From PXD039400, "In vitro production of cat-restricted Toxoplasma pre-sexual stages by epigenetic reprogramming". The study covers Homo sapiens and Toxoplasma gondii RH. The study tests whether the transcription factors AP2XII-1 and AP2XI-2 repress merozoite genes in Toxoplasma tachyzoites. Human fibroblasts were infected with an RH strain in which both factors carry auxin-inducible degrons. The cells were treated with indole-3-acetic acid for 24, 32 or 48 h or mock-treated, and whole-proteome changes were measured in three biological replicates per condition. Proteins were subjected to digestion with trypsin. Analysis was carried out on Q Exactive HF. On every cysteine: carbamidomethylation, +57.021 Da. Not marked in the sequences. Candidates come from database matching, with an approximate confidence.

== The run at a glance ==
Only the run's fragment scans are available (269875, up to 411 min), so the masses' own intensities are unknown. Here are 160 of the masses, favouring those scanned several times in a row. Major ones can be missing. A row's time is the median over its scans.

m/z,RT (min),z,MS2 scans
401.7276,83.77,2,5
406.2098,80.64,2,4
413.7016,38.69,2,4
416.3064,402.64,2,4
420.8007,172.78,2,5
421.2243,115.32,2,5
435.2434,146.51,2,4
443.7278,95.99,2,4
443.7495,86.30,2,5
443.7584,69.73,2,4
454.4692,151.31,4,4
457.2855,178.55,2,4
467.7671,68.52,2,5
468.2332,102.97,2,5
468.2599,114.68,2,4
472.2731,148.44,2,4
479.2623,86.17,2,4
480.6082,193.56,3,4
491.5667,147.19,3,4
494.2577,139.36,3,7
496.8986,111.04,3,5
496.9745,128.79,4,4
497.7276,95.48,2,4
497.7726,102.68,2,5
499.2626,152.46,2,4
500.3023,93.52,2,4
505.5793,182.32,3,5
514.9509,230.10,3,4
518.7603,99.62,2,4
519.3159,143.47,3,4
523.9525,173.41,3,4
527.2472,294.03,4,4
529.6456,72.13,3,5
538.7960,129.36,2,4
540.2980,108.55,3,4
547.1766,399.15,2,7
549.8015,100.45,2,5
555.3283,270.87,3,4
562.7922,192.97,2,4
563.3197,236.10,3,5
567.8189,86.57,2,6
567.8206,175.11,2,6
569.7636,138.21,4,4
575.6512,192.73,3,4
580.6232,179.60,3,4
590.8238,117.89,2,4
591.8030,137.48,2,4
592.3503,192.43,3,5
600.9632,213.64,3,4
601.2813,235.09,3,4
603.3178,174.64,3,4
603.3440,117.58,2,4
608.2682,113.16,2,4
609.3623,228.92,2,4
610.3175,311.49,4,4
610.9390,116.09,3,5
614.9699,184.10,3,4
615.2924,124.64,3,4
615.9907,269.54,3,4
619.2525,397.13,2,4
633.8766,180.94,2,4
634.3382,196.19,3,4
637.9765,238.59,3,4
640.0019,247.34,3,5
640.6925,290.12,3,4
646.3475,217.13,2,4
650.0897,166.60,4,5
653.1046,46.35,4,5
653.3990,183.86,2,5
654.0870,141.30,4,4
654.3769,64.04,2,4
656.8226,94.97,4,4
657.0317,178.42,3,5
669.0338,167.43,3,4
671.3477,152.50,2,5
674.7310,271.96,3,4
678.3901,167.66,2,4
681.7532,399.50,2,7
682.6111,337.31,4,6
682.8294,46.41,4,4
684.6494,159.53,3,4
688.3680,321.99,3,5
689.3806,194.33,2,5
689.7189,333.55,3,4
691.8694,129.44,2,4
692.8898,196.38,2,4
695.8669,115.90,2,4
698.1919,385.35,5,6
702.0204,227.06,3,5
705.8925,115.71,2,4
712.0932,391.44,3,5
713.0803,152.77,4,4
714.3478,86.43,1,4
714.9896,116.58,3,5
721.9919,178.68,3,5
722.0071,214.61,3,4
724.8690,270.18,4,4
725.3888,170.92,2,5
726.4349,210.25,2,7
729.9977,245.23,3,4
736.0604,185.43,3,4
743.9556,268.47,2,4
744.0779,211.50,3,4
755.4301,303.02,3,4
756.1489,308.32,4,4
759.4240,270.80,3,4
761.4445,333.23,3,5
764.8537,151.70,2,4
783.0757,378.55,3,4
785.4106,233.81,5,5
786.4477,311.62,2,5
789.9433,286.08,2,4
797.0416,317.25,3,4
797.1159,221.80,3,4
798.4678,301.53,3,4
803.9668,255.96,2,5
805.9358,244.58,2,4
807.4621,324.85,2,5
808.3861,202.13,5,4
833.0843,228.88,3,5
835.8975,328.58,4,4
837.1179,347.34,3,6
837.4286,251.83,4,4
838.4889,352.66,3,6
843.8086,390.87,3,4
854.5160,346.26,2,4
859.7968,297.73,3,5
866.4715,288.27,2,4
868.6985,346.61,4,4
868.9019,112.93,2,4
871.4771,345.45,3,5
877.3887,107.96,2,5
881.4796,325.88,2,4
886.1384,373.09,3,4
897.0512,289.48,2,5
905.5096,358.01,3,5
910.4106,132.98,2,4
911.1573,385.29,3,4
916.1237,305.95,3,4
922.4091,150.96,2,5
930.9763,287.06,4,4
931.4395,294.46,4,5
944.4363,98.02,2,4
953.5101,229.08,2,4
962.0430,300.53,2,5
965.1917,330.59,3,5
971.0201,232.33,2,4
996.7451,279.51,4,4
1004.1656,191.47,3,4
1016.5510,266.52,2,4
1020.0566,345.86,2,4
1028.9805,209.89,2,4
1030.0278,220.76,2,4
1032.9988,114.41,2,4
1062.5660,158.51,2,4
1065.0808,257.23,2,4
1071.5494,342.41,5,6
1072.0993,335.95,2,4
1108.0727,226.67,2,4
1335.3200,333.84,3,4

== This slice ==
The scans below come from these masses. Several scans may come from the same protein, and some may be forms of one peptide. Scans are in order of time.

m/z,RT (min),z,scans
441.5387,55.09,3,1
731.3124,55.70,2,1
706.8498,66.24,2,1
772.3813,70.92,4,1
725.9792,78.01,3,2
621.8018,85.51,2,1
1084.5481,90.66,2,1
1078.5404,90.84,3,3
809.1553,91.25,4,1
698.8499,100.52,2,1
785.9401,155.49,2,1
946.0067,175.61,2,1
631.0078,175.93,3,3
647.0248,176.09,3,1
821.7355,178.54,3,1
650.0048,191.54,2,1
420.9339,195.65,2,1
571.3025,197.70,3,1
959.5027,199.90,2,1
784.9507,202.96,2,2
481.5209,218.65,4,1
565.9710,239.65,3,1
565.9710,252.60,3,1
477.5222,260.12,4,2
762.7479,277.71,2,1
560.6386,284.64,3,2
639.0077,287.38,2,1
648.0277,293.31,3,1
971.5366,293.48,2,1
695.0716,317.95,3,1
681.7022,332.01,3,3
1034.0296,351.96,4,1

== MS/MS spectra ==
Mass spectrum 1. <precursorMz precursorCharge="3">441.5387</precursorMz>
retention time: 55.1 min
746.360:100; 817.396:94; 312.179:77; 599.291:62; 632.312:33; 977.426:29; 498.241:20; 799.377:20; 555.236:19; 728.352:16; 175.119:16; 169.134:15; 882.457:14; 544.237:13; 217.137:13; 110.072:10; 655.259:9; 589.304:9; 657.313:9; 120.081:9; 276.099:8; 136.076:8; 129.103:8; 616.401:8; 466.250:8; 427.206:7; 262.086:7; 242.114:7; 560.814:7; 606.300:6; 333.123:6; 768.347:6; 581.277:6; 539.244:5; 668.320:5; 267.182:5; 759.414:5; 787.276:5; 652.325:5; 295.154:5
Peak annotations: y_1 +R 175.119, y_2 +H 312.179, y_3 +D 427.206, y_4 +A 498.241, y_5 +T 599.291, y_6 +F 746.360, y_7 +A 817.396, y_8 +C 977.426, y_2-NH3 295.154, y_5-H2O 581.277, y_6-H2O 728.352, a_2 217.137, internal TC 262.086, internal TCA 333.123, imm H 110.072, imm F 120.081
Putative peptide: IMTCAFTADHR
Confidence: 99%

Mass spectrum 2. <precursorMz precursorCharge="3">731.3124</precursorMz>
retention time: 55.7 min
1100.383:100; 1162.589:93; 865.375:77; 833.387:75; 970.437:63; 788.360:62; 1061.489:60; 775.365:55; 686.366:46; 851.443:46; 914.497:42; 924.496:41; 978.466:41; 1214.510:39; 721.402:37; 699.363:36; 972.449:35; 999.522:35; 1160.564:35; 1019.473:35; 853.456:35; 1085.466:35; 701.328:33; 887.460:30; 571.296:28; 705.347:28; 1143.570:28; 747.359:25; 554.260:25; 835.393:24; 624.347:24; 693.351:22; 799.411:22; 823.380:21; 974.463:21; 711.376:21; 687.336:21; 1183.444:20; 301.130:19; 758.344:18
Peak annotations: y_6 705.347, y_7 +C 865.375, y_8 +L 978.466, y_9²⁺ +E 554.260, y_6-H2O 687.336
Putative peptide: GVGDHVEEM(ox)DELCEVQSDK
Confidence: 60%

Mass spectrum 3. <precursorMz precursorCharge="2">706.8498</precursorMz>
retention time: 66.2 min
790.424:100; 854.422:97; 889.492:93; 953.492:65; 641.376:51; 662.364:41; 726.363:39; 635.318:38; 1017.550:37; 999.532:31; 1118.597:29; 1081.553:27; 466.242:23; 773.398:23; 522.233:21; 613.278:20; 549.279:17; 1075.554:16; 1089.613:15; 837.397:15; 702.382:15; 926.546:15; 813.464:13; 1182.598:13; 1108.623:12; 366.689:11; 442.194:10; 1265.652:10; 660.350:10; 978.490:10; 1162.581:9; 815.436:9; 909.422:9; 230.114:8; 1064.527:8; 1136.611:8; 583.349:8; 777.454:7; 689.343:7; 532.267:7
Peak annotations: y_4 466.242, y_5 +M(ox) 613.278, y_6 +L 726.363, y_7 +Q 854.422, y_8 +V 953.492, y_9 +Q 1081.553, y_10 +T 1182.598, y_5-CH4SO 549.279, y_6-CH4SO 662.364, y_7-CH4SO 790.424, y_7-NH3 837.397, y_8-CH4SO 889.492, y_9-CH4SO 1017.550, y_9-NH3 1064.527, y_10-CH4SO 1118.597, b_4-H2O 442.194
Putative peptide: ETTQVQLM(ox)GFSR
Confidence: 99%
Looks chimeric with: RSYDIPPPPLEK/2 at m/z 706.39, with b_4 522.233, y_5 583.349, b_5 635.318, y_7 777.454, b_10 1136.611, b_11 1265.652

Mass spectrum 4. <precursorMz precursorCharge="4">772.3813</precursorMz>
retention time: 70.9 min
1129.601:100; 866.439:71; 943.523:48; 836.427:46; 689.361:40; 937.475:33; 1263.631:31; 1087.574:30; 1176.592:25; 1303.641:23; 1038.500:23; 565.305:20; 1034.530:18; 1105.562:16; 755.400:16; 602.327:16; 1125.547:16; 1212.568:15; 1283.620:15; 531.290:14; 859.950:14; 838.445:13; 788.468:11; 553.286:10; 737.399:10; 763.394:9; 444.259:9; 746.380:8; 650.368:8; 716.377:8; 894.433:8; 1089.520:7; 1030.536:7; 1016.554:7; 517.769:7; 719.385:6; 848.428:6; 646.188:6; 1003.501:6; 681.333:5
Peak annotations: y_4 444.259, y_5 +S 531.290, y_6 +A 602.327, y_7 +S 689.361, y_8 +F 836.427, y_9 +T 937.475, y_11 +ST 1125.547, y_12 +S 1212.568, y_13 +A 1283.620, b_6 650.368, b_7 +S 737.399, b_8 +E 866.439, b_10 +PA 1034.530, b_10²⁺ 517.769, b_11 +A 1105.562, b_11²⁺ 553.286, b_12 +A 1176.592, b_13 +S 1263.631, b_7-H2O 719.385, b_8-H2O 848.428, b_11-H2O 1087.574, a_8 838.445
Putative peptide: ERPAPVSEPAAASPSVGAEASSTTFSASPATR
Confidence: 99%

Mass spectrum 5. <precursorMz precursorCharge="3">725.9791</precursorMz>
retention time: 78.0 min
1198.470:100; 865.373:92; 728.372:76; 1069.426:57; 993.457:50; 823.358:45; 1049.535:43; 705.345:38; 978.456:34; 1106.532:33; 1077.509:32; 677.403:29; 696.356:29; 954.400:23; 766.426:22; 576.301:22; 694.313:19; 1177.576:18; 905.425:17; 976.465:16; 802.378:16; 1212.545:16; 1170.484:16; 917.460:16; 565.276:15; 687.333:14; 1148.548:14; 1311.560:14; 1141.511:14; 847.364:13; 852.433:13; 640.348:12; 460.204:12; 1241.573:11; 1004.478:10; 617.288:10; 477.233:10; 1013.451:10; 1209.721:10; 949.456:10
Peak annotations: y_4 477.233, y_5 +V 576.301, y_6 +E 705.345, y_7 +C 865.373, y_8 +L 978.456, b_6 565.276, b_7 +E 694.313, b_8 +E 823.358, b_9 +M 954.400, b_10 +D 1069.426, b_11 +E 1198.470, b_12 +L 1311.560, y_4-NH3 460.204, y_6-H2O 687.333, y_7-H2O 847.364
Putative peptide: GVGDHVEEMDELCEVQSDK
Confidence: 99%

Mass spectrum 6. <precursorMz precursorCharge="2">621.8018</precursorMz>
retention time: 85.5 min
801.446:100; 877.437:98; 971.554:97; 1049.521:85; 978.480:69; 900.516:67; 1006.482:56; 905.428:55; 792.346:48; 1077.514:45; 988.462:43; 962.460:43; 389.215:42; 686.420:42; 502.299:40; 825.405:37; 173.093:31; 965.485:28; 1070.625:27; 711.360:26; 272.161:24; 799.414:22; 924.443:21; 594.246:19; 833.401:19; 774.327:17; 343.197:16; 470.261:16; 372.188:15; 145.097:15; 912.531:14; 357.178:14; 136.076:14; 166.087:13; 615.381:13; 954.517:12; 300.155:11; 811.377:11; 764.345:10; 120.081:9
Peak annotations: y_1 +F 166.087, y_8 965.485, b_4 594.246, b_6 +PT 792.346, b_7 +I 905.428, b_8 +T 1006.482, b_9 +A 1077.514, b_6-H2O 774.327, b_8-H2O 988.462, a_7 877.437, a_8 978.480, a_9 1049.521, imm F 120.081, imm Y 136.076
Putative peptide: YNCRPTITAF
Confidence: 99%

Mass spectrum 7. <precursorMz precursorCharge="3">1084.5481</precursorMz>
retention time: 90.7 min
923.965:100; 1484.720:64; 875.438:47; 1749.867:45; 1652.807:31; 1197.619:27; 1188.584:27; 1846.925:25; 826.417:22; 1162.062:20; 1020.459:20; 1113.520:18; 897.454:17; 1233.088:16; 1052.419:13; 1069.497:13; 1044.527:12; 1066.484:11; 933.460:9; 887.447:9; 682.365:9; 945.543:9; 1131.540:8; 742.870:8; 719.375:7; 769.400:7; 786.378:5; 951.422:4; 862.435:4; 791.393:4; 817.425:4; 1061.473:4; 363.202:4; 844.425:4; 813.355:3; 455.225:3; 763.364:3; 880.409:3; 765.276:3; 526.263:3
Peak annotations: -
Putative peptide: none found

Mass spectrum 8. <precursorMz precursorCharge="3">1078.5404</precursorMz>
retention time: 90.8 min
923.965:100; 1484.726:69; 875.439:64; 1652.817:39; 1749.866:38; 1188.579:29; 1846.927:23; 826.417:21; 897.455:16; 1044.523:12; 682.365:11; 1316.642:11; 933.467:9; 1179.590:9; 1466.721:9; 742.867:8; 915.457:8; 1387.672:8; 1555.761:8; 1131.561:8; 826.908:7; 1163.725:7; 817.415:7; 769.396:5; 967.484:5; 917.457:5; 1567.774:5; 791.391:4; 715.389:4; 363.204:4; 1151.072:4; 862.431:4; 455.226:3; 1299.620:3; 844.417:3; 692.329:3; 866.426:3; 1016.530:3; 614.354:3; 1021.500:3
Peak annotations: y_6 682.365, y_7 +S 769.396, y_8 +G 826.417, y_9 +A 897.455, y_10 +F 1044.523, y_11 +S 1131.561, y_12 +G 1188.579, y_13 +Q 1316.642, y_15²⁺ +PA 742.867, y_16 +A 1555.761, y_17 +P 1652.817, y_17²⁺ 826.908, y_18²⁺ +P 875.439, y_19²⁺ +P 923.965, y_20²⁺ +S 967.484, y_24²⁺ 1151.072, b_6 692.329, b_7 +V 791.391, b_8 +A 862.431, b_9 +A 933.467, b_14 1387.672, b_15 +P 1484.726, b_18 +PPA 1749.866, b_19 +P 1846.927, y_13-NH3 1299.620, y_18-H2O²⁺ 866.426, b_8-H2O 844.417, b_9-H2O 915.457, b_15-H2O 1466.721, internal PPPA 363.204, internal PAAQS 455.226
Putative peptide: FLESSQVAAPAAQSPPPAPAQGSFAGSPNAQPR
Confidence: 99%

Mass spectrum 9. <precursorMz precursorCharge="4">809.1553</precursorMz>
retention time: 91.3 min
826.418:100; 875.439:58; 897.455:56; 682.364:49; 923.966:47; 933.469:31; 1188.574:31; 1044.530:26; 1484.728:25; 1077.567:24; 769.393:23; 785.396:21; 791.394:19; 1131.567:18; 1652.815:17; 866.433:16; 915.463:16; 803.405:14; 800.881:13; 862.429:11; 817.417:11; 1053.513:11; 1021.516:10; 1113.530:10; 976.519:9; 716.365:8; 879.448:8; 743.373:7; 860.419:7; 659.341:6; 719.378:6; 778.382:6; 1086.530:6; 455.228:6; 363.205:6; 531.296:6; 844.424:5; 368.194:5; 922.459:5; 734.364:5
The same neutral mass as scan 8, in a different charge state and at about the same time. The peaks in common include that scan's y_7, y_8, y_9, y_10, y_12, y_17, y_18²⁺ and y_19²⁺.
Peak annotations: y_6 682.364, y_7 +S 769.393, y_8 +G 826.418, y_9 +A 897.455, y_10 +F 1044.530, y_12 +GS 1188.574, y_16²⁺ 778.382, y_17 +P 1652.815, y_18²⁺ +P 875.439, y_19²⁺ +P 923.966, b_7 791.394, b_8 +A 862.429, b_9 +A 933.469, b_15 1484.728, y_9-H2O 879.448, y_18-H2O²⁺ 866.433, b_8-H2O 844.424, b_9-H2O 915.463, internal PPPA 363.205, internal PAAQ 368.194, internal PAAQS 455.228, internal PPPAPA 531.296
Putative peptide: FLESSQVAAPAAQSPPPAPAQGSFAGSPNAQPR
Confidence: 90%

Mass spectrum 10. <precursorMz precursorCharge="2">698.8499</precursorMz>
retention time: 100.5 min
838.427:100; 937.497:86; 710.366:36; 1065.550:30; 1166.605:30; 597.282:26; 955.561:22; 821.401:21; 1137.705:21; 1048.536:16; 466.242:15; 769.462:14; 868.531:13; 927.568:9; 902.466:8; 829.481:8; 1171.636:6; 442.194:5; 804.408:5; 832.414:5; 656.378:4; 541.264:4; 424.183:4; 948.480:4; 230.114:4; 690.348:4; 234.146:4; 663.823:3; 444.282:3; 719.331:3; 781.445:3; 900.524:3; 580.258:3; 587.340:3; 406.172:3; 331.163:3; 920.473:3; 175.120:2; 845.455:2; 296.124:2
Compared with scan 3, this peptide measures about 16.00 Da lighter. Shared peaks include that scan's y_4. Moved by the same mass: that scan's y_5 to 597.282, y_6 to 710.366, y_7 to 838.427, y_8 to 937.497, y_9 to 1065.550.
Peak annotations: y_1 +R 175.120, y_4 +GFS 466.242, y_5 +M 597.282, y_6 +L 710.366, y_7 +Q 838.427, y_8 +V 937.497, y_9 +Q 1065.550, y_10 +T 1166.605, y_5-NH3 580.258, y_7-NH3 821.401, y_8-NH3 920.473, y_9-NH3 1048.536, b_4-H2O 442.194, b_5-H2O 541.264, internal TQ 230.114, internal TTQ 331.163
Putative peptide: ETTQVQLMGFSR
Confidence: 99%

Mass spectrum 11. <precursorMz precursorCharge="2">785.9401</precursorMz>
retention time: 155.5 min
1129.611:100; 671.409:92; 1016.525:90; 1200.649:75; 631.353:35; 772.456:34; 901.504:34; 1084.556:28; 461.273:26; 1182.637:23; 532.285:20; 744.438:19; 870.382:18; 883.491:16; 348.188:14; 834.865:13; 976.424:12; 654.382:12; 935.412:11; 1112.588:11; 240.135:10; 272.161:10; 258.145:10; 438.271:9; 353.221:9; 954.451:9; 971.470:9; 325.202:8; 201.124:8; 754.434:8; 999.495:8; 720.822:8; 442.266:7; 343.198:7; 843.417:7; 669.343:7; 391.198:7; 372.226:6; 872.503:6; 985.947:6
Peak annotations: y_3 +NSK 348.188, y_4 +L 461.273, y_6 +PI 671.409, y_7 +T 772.456, y_8 +E 901.504, y_9 +D 1016.525, y_10 +L 1129.611, y_11 +A 1200.649, b_3 +AVS 258.145, b_5 +LA 442.266, y_6-NH3 654.382, y_8-H2O 883.491, y_9-NH3 999.495, y_10-NH3 1112.588, y_11-H2O 1182.637, b_3-H2O 240.135, b_4-H2O 353.221, internal SL 201.124, internal SLA 272.161, internal PILN 438.271
Putative peptide: AVSLALDETPILNSK
Confidence: 99%

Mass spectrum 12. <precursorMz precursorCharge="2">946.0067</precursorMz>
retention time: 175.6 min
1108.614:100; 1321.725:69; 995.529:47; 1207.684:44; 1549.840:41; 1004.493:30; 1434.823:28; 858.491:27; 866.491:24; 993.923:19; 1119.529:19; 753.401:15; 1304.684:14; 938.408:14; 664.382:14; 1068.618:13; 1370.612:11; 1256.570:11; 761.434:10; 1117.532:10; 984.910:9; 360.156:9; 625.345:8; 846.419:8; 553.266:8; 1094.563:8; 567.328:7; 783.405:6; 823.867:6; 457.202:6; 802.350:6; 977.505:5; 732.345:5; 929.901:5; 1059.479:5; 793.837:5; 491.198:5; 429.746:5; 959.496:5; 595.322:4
Peak annotations: y_5 625.345, y_6 +Q 753.401, y_7 +I 866.491, y_8 +E 995.529, y_9 +L 1108.614, y_10 +V 1207.684, y_11 +N 1321.725, y_12 +L 1434.823, y_13 +D 1549.840, b_4 457.202, b_7 +LNV 783.405, y_11-NH3 1304.684, b_5-NH3 553.266
Putative peptide: NVQDLNVLEIQAELHR
Confidence: 99%

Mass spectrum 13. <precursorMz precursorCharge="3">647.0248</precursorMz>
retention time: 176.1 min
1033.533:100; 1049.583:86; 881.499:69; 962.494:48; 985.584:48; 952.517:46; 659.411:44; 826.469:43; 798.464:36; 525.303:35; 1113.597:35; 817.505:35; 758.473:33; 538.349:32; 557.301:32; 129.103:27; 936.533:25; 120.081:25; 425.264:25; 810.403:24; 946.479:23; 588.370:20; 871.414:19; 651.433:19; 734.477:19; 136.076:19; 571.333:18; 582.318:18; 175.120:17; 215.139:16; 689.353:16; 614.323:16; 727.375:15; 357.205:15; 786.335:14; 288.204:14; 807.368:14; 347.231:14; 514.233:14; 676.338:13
Peak annotations: y_1 +R 175.120, y_2 +L 288.204, y_3 +H 425.264, y_4 +L 538.349, y_5 +L 651.433, y_6 +M(ox) 798.464, y_9 +PAM(ox) 1113.597, y_9²⁺ 557.301, y_10²⁺ +N 614.323, b_7 826.469, y_9-CH4SO²⁺ 525.303
Putative peptide: VKELLENPAM(ox)M(ox)LLHLR
Confidence: 99%

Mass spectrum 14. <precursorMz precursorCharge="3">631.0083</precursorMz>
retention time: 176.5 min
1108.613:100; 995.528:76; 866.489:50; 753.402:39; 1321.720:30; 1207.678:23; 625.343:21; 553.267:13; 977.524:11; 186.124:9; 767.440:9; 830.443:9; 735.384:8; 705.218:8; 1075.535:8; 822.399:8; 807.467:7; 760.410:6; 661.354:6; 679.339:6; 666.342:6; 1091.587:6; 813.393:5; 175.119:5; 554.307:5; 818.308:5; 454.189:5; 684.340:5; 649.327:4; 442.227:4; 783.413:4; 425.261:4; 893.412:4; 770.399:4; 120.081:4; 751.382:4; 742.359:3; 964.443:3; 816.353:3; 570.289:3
Same neutral mass as scan 12, in a different charge state. Recurring here: that scan's b_7, y_5, y_6, y_7, y_8, y_9, y_10 and y_11.
Peak annotations: y_1 +R 175.119, y_3 +LH 425.261, y_4 +E 554.307, y_5 +A 625.343, y_6 +Q 753.402, y_7 +I 866.489, y_8 +E 995.528, y_9 +L 1108.613, y_10 +V 1207.678, y_11 +N 1321.720, b_5 570.289, b_6 +N 684.340, b_7 +V 783.413, y_6-H2O 735.384, y_8-H2O 977.524, y_9-NH3 1091.587, y_14-H2O²⁺ 830.443, b_5-NH3 553.267, a_2 186.124, internal DLNV 442.227
Putative peptide: NVQDLNVLEIQAELHR
Confidence: 99%

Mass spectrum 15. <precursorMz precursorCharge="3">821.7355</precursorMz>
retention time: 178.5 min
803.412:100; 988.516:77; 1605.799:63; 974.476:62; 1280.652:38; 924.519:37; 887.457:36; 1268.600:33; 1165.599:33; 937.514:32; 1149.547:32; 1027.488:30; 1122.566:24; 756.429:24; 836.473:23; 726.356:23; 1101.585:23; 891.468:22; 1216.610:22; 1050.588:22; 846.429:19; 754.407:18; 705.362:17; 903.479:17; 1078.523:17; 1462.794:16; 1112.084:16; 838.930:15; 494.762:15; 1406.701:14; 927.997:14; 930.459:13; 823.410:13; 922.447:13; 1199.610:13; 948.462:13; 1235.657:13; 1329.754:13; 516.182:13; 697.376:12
Peak annotations: y_7 836.473, y_8 +T 937.514, y_9 +L 1050.588, y_10 +D 1165.599, y_11 +D 1280.652, y_12²⁺ +I 697.376, y_14 +PD 1605.799, y_14²⁺ 803.412, y_15²⁺ +A 838.930, y_16²⁺ +P 887.457, y_18²⁺ +SS 974.476, y_17-NH3²⁺ 922.447
Putative peptide: ADTEVSSPAPDIDDLTGFSELKR
Confidence: 90%

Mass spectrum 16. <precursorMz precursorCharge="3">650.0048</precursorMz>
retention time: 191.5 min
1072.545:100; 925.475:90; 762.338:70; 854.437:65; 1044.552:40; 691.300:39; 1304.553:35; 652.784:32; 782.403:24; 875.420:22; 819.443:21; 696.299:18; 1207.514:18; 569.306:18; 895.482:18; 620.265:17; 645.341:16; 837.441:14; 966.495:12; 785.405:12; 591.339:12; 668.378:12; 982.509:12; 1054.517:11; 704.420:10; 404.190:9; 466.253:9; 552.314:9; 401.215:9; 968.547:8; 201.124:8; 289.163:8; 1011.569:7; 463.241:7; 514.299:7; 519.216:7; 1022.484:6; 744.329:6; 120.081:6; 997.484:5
Peak annotations: y_5 591.339, y_6 +I 704.420, y_7 +D 819.443, y_8 +Y 982.509, b_5 552.314, b_8 +IGD 837.441, b_9 +E 966.495, y_7-H2O²⁺ 401.215
Putative peptide: VPQLNIGDEYDITELTK
Confidence: 90%
Looks chimeric with: RLPSDVADAFLAATDDGGR/3 at m/z 649.65, with y_3 289.163, y_4 404.190, y_5 519.216, b_5 569.306, y_6 620.265, b_6 668.378, y_7 691.300, y_8 762.338, b_8 854.437, y_9 875.420, b_9 925.475, y_10 1022.484, b_10 1072.545

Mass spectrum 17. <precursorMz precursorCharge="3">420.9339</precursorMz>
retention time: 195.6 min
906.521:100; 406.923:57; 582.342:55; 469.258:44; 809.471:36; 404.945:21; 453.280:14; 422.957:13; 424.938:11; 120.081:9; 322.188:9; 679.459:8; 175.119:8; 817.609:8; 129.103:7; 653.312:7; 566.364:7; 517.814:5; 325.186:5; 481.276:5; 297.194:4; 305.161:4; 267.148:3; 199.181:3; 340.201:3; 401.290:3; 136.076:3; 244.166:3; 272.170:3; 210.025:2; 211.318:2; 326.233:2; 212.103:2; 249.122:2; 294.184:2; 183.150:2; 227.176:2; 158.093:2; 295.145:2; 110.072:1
Peak annotations: y_1 +R 175.119, y_2 +F 322.188, y_3 +F 469.258, y_4 +L 582.342, y_7 +GGI 809.471, y_8 +P 906.521, y_9²⁺ +K 517.814, b_2 +LL 227.176, b_6 566.364, b_7 +I 679.459, y_1-NH3 158.093, y_2-NH3 305.161, a_2 199.181, internal PGG 212.103, internal FF-CO 267.148, internal FF 295.145, internal PGGI 325.186, internal KPGG 340.201, imm F 120.081
Putative peptide: LLKPGGILFFR
Confidence: 99%

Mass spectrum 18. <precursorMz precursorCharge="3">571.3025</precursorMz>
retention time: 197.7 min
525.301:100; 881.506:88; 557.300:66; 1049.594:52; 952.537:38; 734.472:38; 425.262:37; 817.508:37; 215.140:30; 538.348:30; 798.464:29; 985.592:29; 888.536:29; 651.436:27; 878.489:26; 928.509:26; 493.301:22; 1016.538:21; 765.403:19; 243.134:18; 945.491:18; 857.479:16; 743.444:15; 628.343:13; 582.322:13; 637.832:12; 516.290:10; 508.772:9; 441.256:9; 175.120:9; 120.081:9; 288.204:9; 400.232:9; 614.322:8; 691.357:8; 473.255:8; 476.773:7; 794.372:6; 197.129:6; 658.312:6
Relative to scan 13, this peptide measures about 227.17 Da lighter. Recurring here: that scan's y_1, y_2, y_3, y_4, y_5, y_6, y_9²⁺ and y_10²⁺.
Peak annotations: y_1 +R 175.120, y_2 +L 288.204, y_3 +H 425.262, y_4 +L 538.348, y_5 +L 651.436, y_6 +M(ox) 798.464, y_7 +M(ox) 945.491, y_7²⁺ 473.255, y_8 +A 1016.538, y_8²⁺ 508.772, y_9²⁺ +P 557.300, y_10²⁺ +N 614.322, b_2 +EL 243.134, y_6-CH4SO 734.472, y_7-CH4SO 881.506, y_7-CH4SO²⁺ 441.256, y_8-CH4SO 952.537, y_8-CH4SO²⁺ 476.773, y_9-CH4SO 1049.594, y_9-CH4SO²⁺ 525.301, y_10-CH4SO²⁺ 582.322, a_2 215.140
Putative peptide: ELLENPAM(ox)M(ox)LLHLR
Confidence: 99%

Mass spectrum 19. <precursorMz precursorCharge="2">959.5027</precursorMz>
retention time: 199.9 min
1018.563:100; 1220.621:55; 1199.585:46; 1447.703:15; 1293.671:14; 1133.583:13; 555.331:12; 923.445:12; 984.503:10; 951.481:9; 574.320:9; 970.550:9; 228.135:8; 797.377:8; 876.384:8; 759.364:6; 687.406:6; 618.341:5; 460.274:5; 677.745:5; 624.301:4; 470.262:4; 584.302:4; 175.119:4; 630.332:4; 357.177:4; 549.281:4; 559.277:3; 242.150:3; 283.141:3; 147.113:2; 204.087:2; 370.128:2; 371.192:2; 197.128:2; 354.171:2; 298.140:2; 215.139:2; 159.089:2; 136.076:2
Peak annotations: y_1 +K 147.113, y_4 +AEL 460.274, y_5 +N 574.320, y_6 +L 687.406, y_9 +PSF 1018.563, y_10 +D 1133.583, y_11 +S 1220.621, b_2 +VQ 228.135, b_4 +LE 470.262, b_5 +N 584.302, internal QL 242.150, internal LEN 357.177, internal QLE 371.192
Putative peptide: VQLENLSDPSFLNAELK via the M+1 peak
Confidence: 98%

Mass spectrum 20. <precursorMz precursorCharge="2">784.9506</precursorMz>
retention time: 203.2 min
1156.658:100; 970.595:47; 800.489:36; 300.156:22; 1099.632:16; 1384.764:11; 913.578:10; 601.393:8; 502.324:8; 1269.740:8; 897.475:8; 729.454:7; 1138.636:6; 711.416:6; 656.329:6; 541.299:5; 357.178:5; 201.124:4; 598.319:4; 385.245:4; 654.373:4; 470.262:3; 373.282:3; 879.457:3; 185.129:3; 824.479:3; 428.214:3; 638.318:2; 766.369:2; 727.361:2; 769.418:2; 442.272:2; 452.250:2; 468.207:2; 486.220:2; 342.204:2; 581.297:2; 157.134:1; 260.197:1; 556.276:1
Peak annotations: y_2 +LK 260.197, y_3 +L 373.282, y_4 +E 502.324, y_5 +V 601.393, y_6 +Q 729.454, y_7 +A 800.489, y_8 +I 913.578, y_9 +G 970.595, y_10 +E 1099.632, y_11 +G 1156.658, y_12 +I 1269.740, y_13 +D 1384.764, b_2 +LA 185.129, b_3 +D 300.156, b_5 +IG 470.262, b_7 +EG 656.329, b_8 +I 769.418, b_5-H2O 452.250, b_6-H2O 581.297, b_7-H2O 638.318, a_2 157.134, internal VEL 342.204, internal QVE 357.178, internal AQVE 428.214
Putative peptide: LADIGEGIAQVELLK
Confidence: 99%

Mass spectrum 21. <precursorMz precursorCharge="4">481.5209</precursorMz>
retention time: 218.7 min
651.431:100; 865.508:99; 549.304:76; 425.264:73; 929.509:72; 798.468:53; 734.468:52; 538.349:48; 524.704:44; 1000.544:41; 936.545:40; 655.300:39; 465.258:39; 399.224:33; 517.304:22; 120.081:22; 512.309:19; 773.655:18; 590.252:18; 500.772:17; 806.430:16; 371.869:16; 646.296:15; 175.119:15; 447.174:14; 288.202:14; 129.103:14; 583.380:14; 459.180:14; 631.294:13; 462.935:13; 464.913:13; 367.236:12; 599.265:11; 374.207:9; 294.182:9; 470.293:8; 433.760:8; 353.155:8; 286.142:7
Compared with scan 13, this peptide measures about 16.00 Da lighter. The peaks in common include that scan's y_1, y_2, y_3, y_4, y_5 and y_6. Shifted by that mass, divided by the ion's charge: scan 13's y_9²⁺ to 549.304.
Peak annotations: y_1 +R 175.119, y_2 +L 288.202, y_3 +H 425.264, y_4 +L 538.349, y_5 +L 651.431, y_6 +M(ox) 798.468, y_7 +M 929.509, y_7²⁺ 465.258, y_8 +A 1000.544, y_8²⁺ 500.772, y_9²⁺ +P 549.304, b_4 470.293, b_5 +L 583.380, y_6-CH4SO 734.468, y_7-CH4SO 865.508, y_8-CH4SO 936.545, y_9-CH4SO²⁺ 517.304, internal PAMM(ox) 447.174
Putative peptide: VKELLENPAMM(ox)LLHLR
Confidence: 98%

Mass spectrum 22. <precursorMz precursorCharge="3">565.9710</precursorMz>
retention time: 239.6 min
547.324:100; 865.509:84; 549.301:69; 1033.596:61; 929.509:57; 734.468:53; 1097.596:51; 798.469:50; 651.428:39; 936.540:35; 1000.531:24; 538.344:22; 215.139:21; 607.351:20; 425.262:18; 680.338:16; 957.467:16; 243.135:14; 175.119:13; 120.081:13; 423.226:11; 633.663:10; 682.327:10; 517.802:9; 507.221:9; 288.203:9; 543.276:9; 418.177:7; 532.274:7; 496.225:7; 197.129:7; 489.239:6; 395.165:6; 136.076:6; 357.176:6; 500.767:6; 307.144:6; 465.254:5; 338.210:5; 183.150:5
Compared with scan 18, this peptide measures about 15.99 Da lighter. Shared peaks include that scan's b_2, y_1, y_2, y_3, y_4, y_5 and y_6. Shifted by that mass, divided by the ion's charge: scan 18's y_7 to 929.509, y_7²⁺ to 465.254, y_8 to 1000.531, y_8²⁺ to 500.767, y_9²⁺ to 549.301.
Peak annotations: y_1 +R 175.119, y_2 +L 288.203, y_3 +H 425.262, y_4 +L 538.344, y_5 +L 651.428, y_6 +M(ox) 798.469, y_7 +M 929.509, y_7²⁺ 465.254, y_8 +A 1000.531, y_8²⁺ 500.767, y_9 +P 1097.596, y_9²⁺ 549.301, b_2 +EL 243.135, y_6-CH4SO 734.468, y_7-CH4SO 865.509, y_8-CH4SO 936.540, y_9-CH4SO 1033.596, b_3-H2O 338.210, a_2 215.139, internal LEN 357.176
Putative peptide: ELLENPAMM(ox)LLHLR
Confidence: 98%

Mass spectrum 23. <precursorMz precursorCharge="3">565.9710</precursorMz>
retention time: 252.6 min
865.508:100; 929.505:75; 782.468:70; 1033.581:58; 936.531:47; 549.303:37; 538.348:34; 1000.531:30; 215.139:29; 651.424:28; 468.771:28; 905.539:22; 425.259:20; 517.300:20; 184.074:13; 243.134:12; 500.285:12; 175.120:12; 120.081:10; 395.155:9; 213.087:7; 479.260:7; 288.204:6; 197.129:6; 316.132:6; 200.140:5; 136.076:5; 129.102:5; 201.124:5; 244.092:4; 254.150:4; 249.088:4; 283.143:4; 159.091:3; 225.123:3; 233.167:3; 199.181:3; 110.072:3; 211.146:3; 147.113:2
The same precursor as scan 22, but 13 min later. A modification may sit on another residue here, which would move the fragments between the two sites. The peaks in common include that scan's y_1, y_2, y_3, y_4, y_5, y_7, y_8 and y_9²⁺.
Peak annotations: y_1 +R 175.120, y_2 +L 288.204, y_3 +H 425.259, y_4 +L 538.348, y_5 +L 651.424, y_6 +M 782.468, y_7 +M(ox) 929.505, y_8 +A 1000.531, y_9²⁺ +P 549.303, b_2 +EL 243.134, y_7-CH4SO 865.508, y_9-CH4SO²⁺ 517.300, b_2-H2O 225.123, a_2 215.139, internal EN 244.092, internal PAM(ox) 316.132, imm H 110.072
Putative peptide: ELLENPAM(ox)MLLHLR
Confidence: 95%
Other contenders: ELLENPAMM(ox)LLHLR (5%)
Too few site-determining ions to place the modification firmly.

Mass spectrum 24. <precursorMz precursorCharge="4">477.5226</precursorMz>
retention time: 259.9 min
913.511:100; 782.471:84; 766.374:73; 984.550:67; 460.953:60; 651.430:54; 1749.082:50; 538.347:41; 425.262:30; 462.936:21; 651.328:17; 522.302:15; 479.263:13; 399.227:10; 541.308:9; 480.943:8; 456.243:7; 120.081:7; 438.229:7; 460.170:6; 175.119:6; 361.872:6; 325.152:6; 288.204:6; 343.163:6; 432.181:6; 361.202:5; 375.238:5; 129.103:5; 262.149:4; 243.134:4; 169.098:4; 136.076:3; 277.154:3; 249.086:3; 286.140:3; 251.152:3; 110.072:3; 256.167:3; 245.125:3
Relative to scan 21, this peptide measures about 15.99 Da lighter. The peaks in common include that scan's y_1, y_2, y_3, y_4 and y_5. Shifted by that mass, divided by the ion's charge: that scan's y_6 to 782.471, y_7 to 913.511, y_8 to 984.550, y_9²⁺ to 541.308.
Peak annotations: y_1 +R 175.119, y_2 +L 288.204, y_3 +H 425.262, y_4 +L 538.347, y_5 +L 651.430, y_6 +M 782.471, y_7 +M 913.511, y_8 +A 984.550, y_9²⁺ +P 541.308, y_9³⁺ 361.202, internal PA 169.098, internal EL 243.134, internal LH 251.152, imm H 110.072
Putative peptide: VKELLENPAMMLLHLR
Confidence: 99%

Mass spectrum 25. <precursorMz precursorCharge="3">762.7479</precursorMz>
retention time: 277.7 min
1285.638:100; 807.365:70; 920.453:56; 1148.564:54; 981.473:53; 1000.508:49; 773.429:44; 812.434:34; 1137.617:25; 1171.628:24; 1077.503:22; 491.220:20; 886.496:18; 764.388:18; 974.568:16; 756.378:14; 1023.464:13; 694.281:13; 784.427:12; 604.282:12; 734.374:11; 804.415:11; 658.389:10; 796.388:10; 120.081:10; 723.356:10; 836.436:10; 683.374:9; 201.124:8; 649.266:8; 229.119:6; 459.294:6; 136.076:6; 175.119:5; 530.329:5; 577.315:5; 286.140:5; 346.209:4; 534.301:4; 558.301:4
Peak annotations: y_3 +QAK 346.209, y_4 +L 459.294, y_5 +A 530.329, y_6 +Q 658.389, y_7 +D 773.429, y_8 +L 886.496, y_11 +GDL 1171.628, b_6 683.374, b_7 +E 812.434, b_9 +TS 1000.508, b_12 +LGD 1285.638, y_2-NH3 201.124, y_7-NH3 756.378, y_11-H2O²⁺ 577.315, internal DL 229.119, internal LGD 286.140
Putative peptide: VNRLEAETSLGDLLDQALQAK via the M+2 peak
Confidence: 99%

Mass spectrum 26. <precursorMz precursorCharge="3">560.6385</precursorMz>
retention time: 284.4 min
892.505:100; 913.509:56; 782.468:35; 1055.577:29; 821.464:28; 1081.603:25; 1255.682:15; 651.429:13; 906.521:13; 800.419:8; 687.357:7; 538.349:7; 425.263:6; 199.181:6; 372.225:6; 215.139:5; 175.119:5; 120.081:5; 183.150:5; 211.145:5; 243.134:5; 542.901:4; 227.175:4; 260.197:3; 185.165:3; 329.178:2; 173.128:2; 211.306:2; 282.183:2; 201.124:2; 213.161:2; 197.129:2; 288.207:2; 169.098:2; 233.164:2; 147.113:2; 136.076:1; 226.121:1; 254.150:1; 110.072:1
Compared with scan 22, the neutral mass is about 16.00 Da lighter. Shared peaks include scan 22's b_2, y_1, y_2, y_3, y_4 and y_5. Moved by the same mass: scan 22's y_6 to 782.468, y_7 to 913.509, y_9 to 1081.603.
Peak annotations: y_1 +R 175.119, y_2 +L 288.207, y_3 +H 425.263, y_4 +L 538.349, y_5 +L 651.429, y_6 +M 782.468, y_7 +M 913.509, y_9 +PA 1081.603, b_2 +EL 243.134, a_2 215.139, imm H 110.072
Putative peptide: ELLENPAMMLLHLR
Confidence: 99%

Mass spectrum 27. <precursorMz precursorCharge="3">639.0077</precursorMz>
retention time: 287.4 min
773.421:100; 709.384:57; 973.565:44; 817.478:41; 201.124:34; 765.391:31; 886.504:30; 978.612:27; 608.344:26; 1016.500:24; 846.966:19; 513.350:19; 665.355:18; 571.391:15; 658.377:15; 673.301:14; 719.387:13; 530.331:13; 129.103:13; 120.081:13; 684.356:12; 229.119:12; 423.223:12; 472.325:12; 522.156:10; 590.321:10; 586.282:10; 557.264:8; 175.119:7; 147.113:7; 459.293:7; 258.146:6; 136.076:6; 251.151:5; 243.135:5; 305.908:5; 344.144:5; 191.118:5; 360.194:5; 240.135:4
Peak annotations: y_1 +K 147.113, y_4 +LQA 459.293, y_5 +A 530.331, y_7 +DQ 773.421, y_8 +L 886.504, b_2 +LE 243.135, y_1-H2O 129.103, y_2-NH3 201.124, internal SLG-H2O 240.135, internal SLG 258.146
Putative peptide: LEAETSLGDLLDQALQAK
Confidence: 90%

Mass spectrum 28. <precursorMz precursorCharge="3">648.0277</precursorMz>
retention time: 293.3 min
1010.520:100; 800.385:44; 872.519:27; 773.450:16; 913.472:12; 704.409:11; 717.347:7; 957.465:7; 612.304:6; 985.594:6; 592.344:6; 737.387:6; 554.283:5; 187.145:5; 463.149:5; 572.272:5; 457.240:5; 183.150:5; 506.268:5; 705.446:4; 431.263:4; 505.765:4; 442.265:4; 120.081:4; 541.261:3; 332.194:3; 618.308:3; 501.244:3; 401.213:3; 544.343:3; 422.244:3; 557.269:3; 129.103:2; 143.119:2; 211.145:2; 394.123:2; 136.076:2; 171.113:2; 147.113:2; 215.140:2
Peak annotations: y_1 +K 147.113, y_3 +AN 332.194, y_4 +V 431.263, y_5 +L 544.343, y_7 +TQ 773.450, y_8 +V 872.519, y_9 +L 985.594, b_2 +TL 215.140, b_10 957.465, y_1-H2O 129.103, b_6-H2O 541.261, b_7-H2O 612.304, a_2 187.145, internal QLVT 442.265
Putative peptide: TLDAASAAQQLVTQLVANK
Confidence: 90%
Looks chimeric with: GLLPILDDYFK/2 at m/z 647.36, with b_2 171.113, y_4 572.272, y_6 800.385, y_7 913.472, y_8 1010.520

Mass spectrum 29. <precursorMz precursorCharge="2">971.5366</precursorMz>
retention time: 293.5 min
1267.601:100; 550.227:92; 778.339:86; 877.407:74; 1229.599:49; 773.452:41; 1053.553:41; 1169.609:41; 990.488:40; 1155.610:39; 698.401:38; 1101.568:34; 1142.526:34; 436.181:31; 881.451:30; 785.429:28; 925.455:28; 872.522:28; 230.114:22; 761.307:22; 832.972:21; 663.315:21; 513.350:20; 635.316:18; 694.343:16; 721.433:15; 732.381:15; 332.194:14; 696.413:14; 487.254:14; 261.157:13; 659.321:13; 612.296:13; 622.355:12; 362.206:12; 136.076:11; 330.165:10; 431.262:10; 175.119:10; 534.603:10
Same neutral mass as scan 28, at another charge and at about the same time. Shared peaks include scan 28's y_3, y_4, y_7 and y_8.
Peak annotations: y_2 +NK 261.157, y_3 +A 332.194, y_4 +V 431.262, y_7 +TQL 773.452, y_8 +V 872.522, b_3 +TLD 330.165, b_12 1169.609, b_7-H2O 612.296
Putative peptide: TLDAASAAQQLVTQLVANK
Confidence: 90%

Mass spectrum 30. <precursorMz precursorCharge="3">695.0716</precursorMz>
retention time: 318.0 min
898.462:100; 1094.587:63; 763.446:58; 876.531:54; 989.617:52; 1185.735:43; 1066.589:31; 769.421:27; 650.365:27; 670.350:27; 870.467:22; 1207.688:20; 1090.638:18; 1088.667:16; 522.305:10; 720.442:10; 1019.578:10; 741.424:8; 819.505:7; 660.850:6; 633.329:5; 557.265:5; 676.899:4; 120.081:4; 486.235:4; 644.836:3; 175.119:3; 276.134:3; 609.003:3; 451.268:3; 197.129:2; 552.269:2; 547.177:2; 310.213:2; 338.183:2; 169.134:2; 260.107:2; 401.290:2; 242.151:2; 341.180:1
Peak annotations: y_1 +R 175.119, y_2 +Y 338.183, y_3 +L 451.268, y_4 +A 522.305, y_5 +Q 650.365, y_6 +I 763.446, y_7 +L 876.531, y_8 +I 989.617, y_10 +PV 1185.735, b_4 486.235, b_5 +A 557.265, b_6 +L 670.350, b_7 +V 769.421, b_8 +E 898.462, b_10 +PV 1094.587, y_5-NH3 633.329, a_7 741.424, a_8 870.467, a_10 1066.589, internal PV-CO 169.134, internal PV 197.129, internal IQ 242.151, internal PVI 310.213
Putative peptide: AREEALVEPVILIQALYR
Confidence: 99%

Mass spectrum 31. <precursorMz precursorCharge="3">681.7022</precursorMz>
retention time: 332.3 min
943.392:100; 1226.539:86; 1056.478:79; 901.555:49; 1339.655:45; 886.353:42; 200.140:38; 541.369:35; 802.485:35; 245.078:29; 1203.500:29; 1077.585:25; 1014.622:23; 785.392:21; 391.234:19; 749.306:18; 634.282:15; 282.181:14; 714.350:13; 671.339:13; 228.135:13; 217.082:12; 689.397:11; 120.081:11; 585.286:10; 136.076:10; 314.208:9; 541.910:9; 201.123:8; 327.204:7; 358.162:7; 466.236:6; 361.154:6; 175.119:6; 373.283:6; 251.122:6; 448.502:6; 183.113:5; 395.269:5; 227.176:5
Peak annotations: y_3 +PFK 391.234, y_6 +ALN 689.397, y_7 +L 802.485, y_8 +V 901.555, b_2 +DE 245.078, b_3 +I 358.162, a_2 217.082, imm F 120.081, imm Y 136.076
Putative peptide: DEIYTNVGHIVLALNPFK
Confidence: 90%
Looks chimeric with: NIVSLLLSM(ox)LGHDEDNTR/3 at m/z 681.68, with y_1 175.119, b_2 228.135, b_3 327.204, y_5 634.282, y_6 749.306, y_8 943.392, y_9 1056.478

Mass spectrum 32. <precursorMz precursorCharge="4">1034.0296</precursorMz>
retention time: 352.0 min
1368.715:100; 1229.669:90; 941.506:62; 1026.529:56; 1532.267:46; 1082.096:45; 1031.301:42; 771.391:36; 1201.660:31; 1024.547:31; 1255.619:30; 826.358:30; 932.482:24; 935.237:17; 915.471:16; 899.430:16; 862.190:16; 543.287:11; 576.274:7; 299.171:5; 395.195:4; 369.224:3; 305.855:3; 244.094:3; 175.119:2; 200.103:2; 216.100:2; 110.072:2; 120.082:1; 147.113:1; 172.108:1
Peak annotations: y_1 +R 175.119, y_3 +PP 369.224, y_5 +SS 543.287, y_7 +LD 771.391, y_9 +GL 941.506, y_12 +QAD 1255.619, y_13 +L 1368.715, y_20²⁺ 1024.547, y_24²⁺ 1229.669, b_2 +QA 200.103, b_3 +V 299.171, a_2 172.108, internal SQ 216.100, internal NE 244.094, imm H 110.072, imm F 120.082
Putative peptide: QAVSQYQQHVFNEDPSLLASISAHLLQADGLLDSSPPR via the M+1 peak
Confidence: 80%

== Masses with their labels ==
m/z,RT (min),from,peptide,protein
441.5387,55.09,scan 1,IMTCAFTADHR,Dihydrolipoamide acetyltransferase component of pyruvate dehydrogenase complex (V4Z729)
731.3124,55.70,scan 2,GVGDHVEEM(ox)DELCEVQSDK (uncertain),"Dihydrolipoamide acetyltransferase component of pyruvate dehydrogenase complex (V4Z729), if the peptide is right"
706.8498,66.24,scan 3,ETTQVQLM(ox)GFSR,Dihydrolipoamide acetyltransferase component of pyruvate dehydrogenase complex (V4Z729)
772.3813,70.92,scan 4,ERPAPVSEPAAASPSVGAEASSTTFSASPATR,Dihydrolipoamide acetyltransferase component of pyruvate dehydrogenase complex (V4Z729)
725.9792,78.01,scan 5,GVGDHVEEMDELCEVQSDK,Dihydrolipoamide acetyltransferase component of pyruvate dehydrogenase complex (V4Z729)
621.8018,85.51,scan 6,YNCRPTITAF,Dihydrolipoamide acetyltransferase component of pyruvate dehydrogenase complex (V4Z729)
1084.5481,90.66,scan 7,unknown,-
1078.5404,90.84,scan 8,FLESSQVAAPAAQSPPPAPAQGSFAGSPNAQPR,a variant or close relative of Dihydrolipoamide acetyltransferase component of pyruvate dehydrogenase complex (V4Z729)
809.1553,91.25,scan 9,FLESSQVAAPAAQSPPPAPAQGSFAGSPNAQPR,a variant or close relative of Dihydrolipoamide acetyltransferase component of pyruvate dehydrogenase complex (V4Z729)
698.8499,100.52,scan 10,ETTQVQLMGFSR,Dihydrolipoamide acetyltransferase component of pyruvate dehydrogenase complex (V4Z729)
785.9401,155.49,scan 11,AVSLALDETPILNSK,Dihydrolipoamide acetyltransferase component of pyruvate dehydrogenase complex (V4Z729)
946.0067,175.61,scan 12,NVQDLNVLEIQAELHR,Dihydrolipoamide acetyltransferase component of pyruvate dehydrogenase complex (V4Z729)
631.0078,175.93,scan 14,NVQDLNVLEIQAELHR,Dihydrolipoamide acetyltransferase component of pyruvate dehydrogenase complex (V4Z729)
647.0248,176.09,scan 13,VKELLENPAM(ox)M(ox)LLHLR,Dihydrolipoamide acetyltransferase component of pyruvate dehydrogenase complex (V4Z729)
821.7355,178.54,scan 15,ADTEVSSPAPDIDDLTGFSELKR,Myosin G (B6K9E4)
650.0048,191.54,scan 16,VPQLNIGDEYDITELTK,Dihydrolipoamide acetyltransferase component of pyruvate dehydrogenase complex (V4Z729)
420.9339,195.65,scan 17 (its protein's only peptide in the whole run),LLKPGGILFFR,Methylase (A0A125YVR3) (rests on one peptide)
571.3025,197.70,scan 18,ELLENPAM(ox)M(ox)LLHLR,Dihydrolipoamide acetyltransferase component of pyruvate dehydrogenase complex (V4Z729)
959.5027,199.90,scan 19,VQLENLSDPSFLNAELK via the M+1 peak,Myosin G (B6K9E4)
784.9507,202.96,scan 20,LADIGEGIAQVELLK,Dihydrolipoamide acetyltransferase component of pyruvate dehydrogenase complex (V4Z729)
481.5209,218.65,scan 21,VKELLENPAMM(ox)LLHLR,Dihydrolipoamide acetyltransferase component of pyruvate dehydrogenase complex (V4Z729)
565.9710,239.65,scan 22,ELLENPAMM(ox)LLHLR,Dihydrolipoamide acetyltransferase component of pyruvate dehydrogenase complex (V4Z729)
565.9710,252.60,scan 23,ELLENPAM(ox)MLLHLR (site uncertain),Dihydrolipoamide acetyltransferase component of pyruvate dehydrogenase complex (V4Z729)
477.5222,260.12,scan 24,VKELLENPAMMLLHLR,Dihydrolipoamide acetyltransferase component of pyruvate dehydrogenase complex (V4Z729)
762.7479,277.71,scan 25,VNRLEAETSLGDLLDQALQAK via the M+2 peak,Myosin G (B6K9E4)
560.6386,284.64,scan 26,ELLENPAMMLLHLR,Dihydrolipoamide acetyltransferase component of pyruvate dehydrogenase complex (V4Z729)
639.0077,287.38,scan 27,LEAETSLGDLLDQALQAK,Myosin G (B6K9E4)
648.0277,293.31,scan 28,TLDAASAAQQLVTQLVANK,Myosin G (B6K9E4)
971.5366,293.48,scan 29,TLDAASAAQQLVTQLVANK,Myosin G (B6K9E4)
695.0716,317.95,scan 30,AREEALVEPVILIQALYR,Myosin G (B6K9E4)
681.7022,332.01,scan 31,DEIYTNVGHIVLALNPFK,Myosin G (B6K9E4)
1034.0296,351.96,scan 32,QAVSQYQQHVFNEDPSLLASISAHLLQADGLLDSSPPR via the M+1 peak (uncertain),"Myosin G (B6K9E4), if the peptide is right"

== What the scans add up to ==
- Scans 1, 3, 4, 5, 6, 8, 9, 10, 11, 12, 13, 14, 16, 18, 20, 21, 22, 23, 24 and 26: 12 peptides of Dihydrolipoamide acetyltransferase component of pyruvate dehydrogenase complex (TGVEG_319920, V4Z729, Toxoplasma gondii) or of its close relatives. Scan 2 may belong here too.
- Scans 15, 19, 25, 27, 28, 29, 30 and 31: 7 peptides of Myosin G (BN1205_099880, B6K9E4, Toxoplasma gondii). These scans cover residues 92-109, 355-377, 772-790, 817-834, 975-995 and 1204-1220 of its 2059 residues. Scan 32 may belong here too.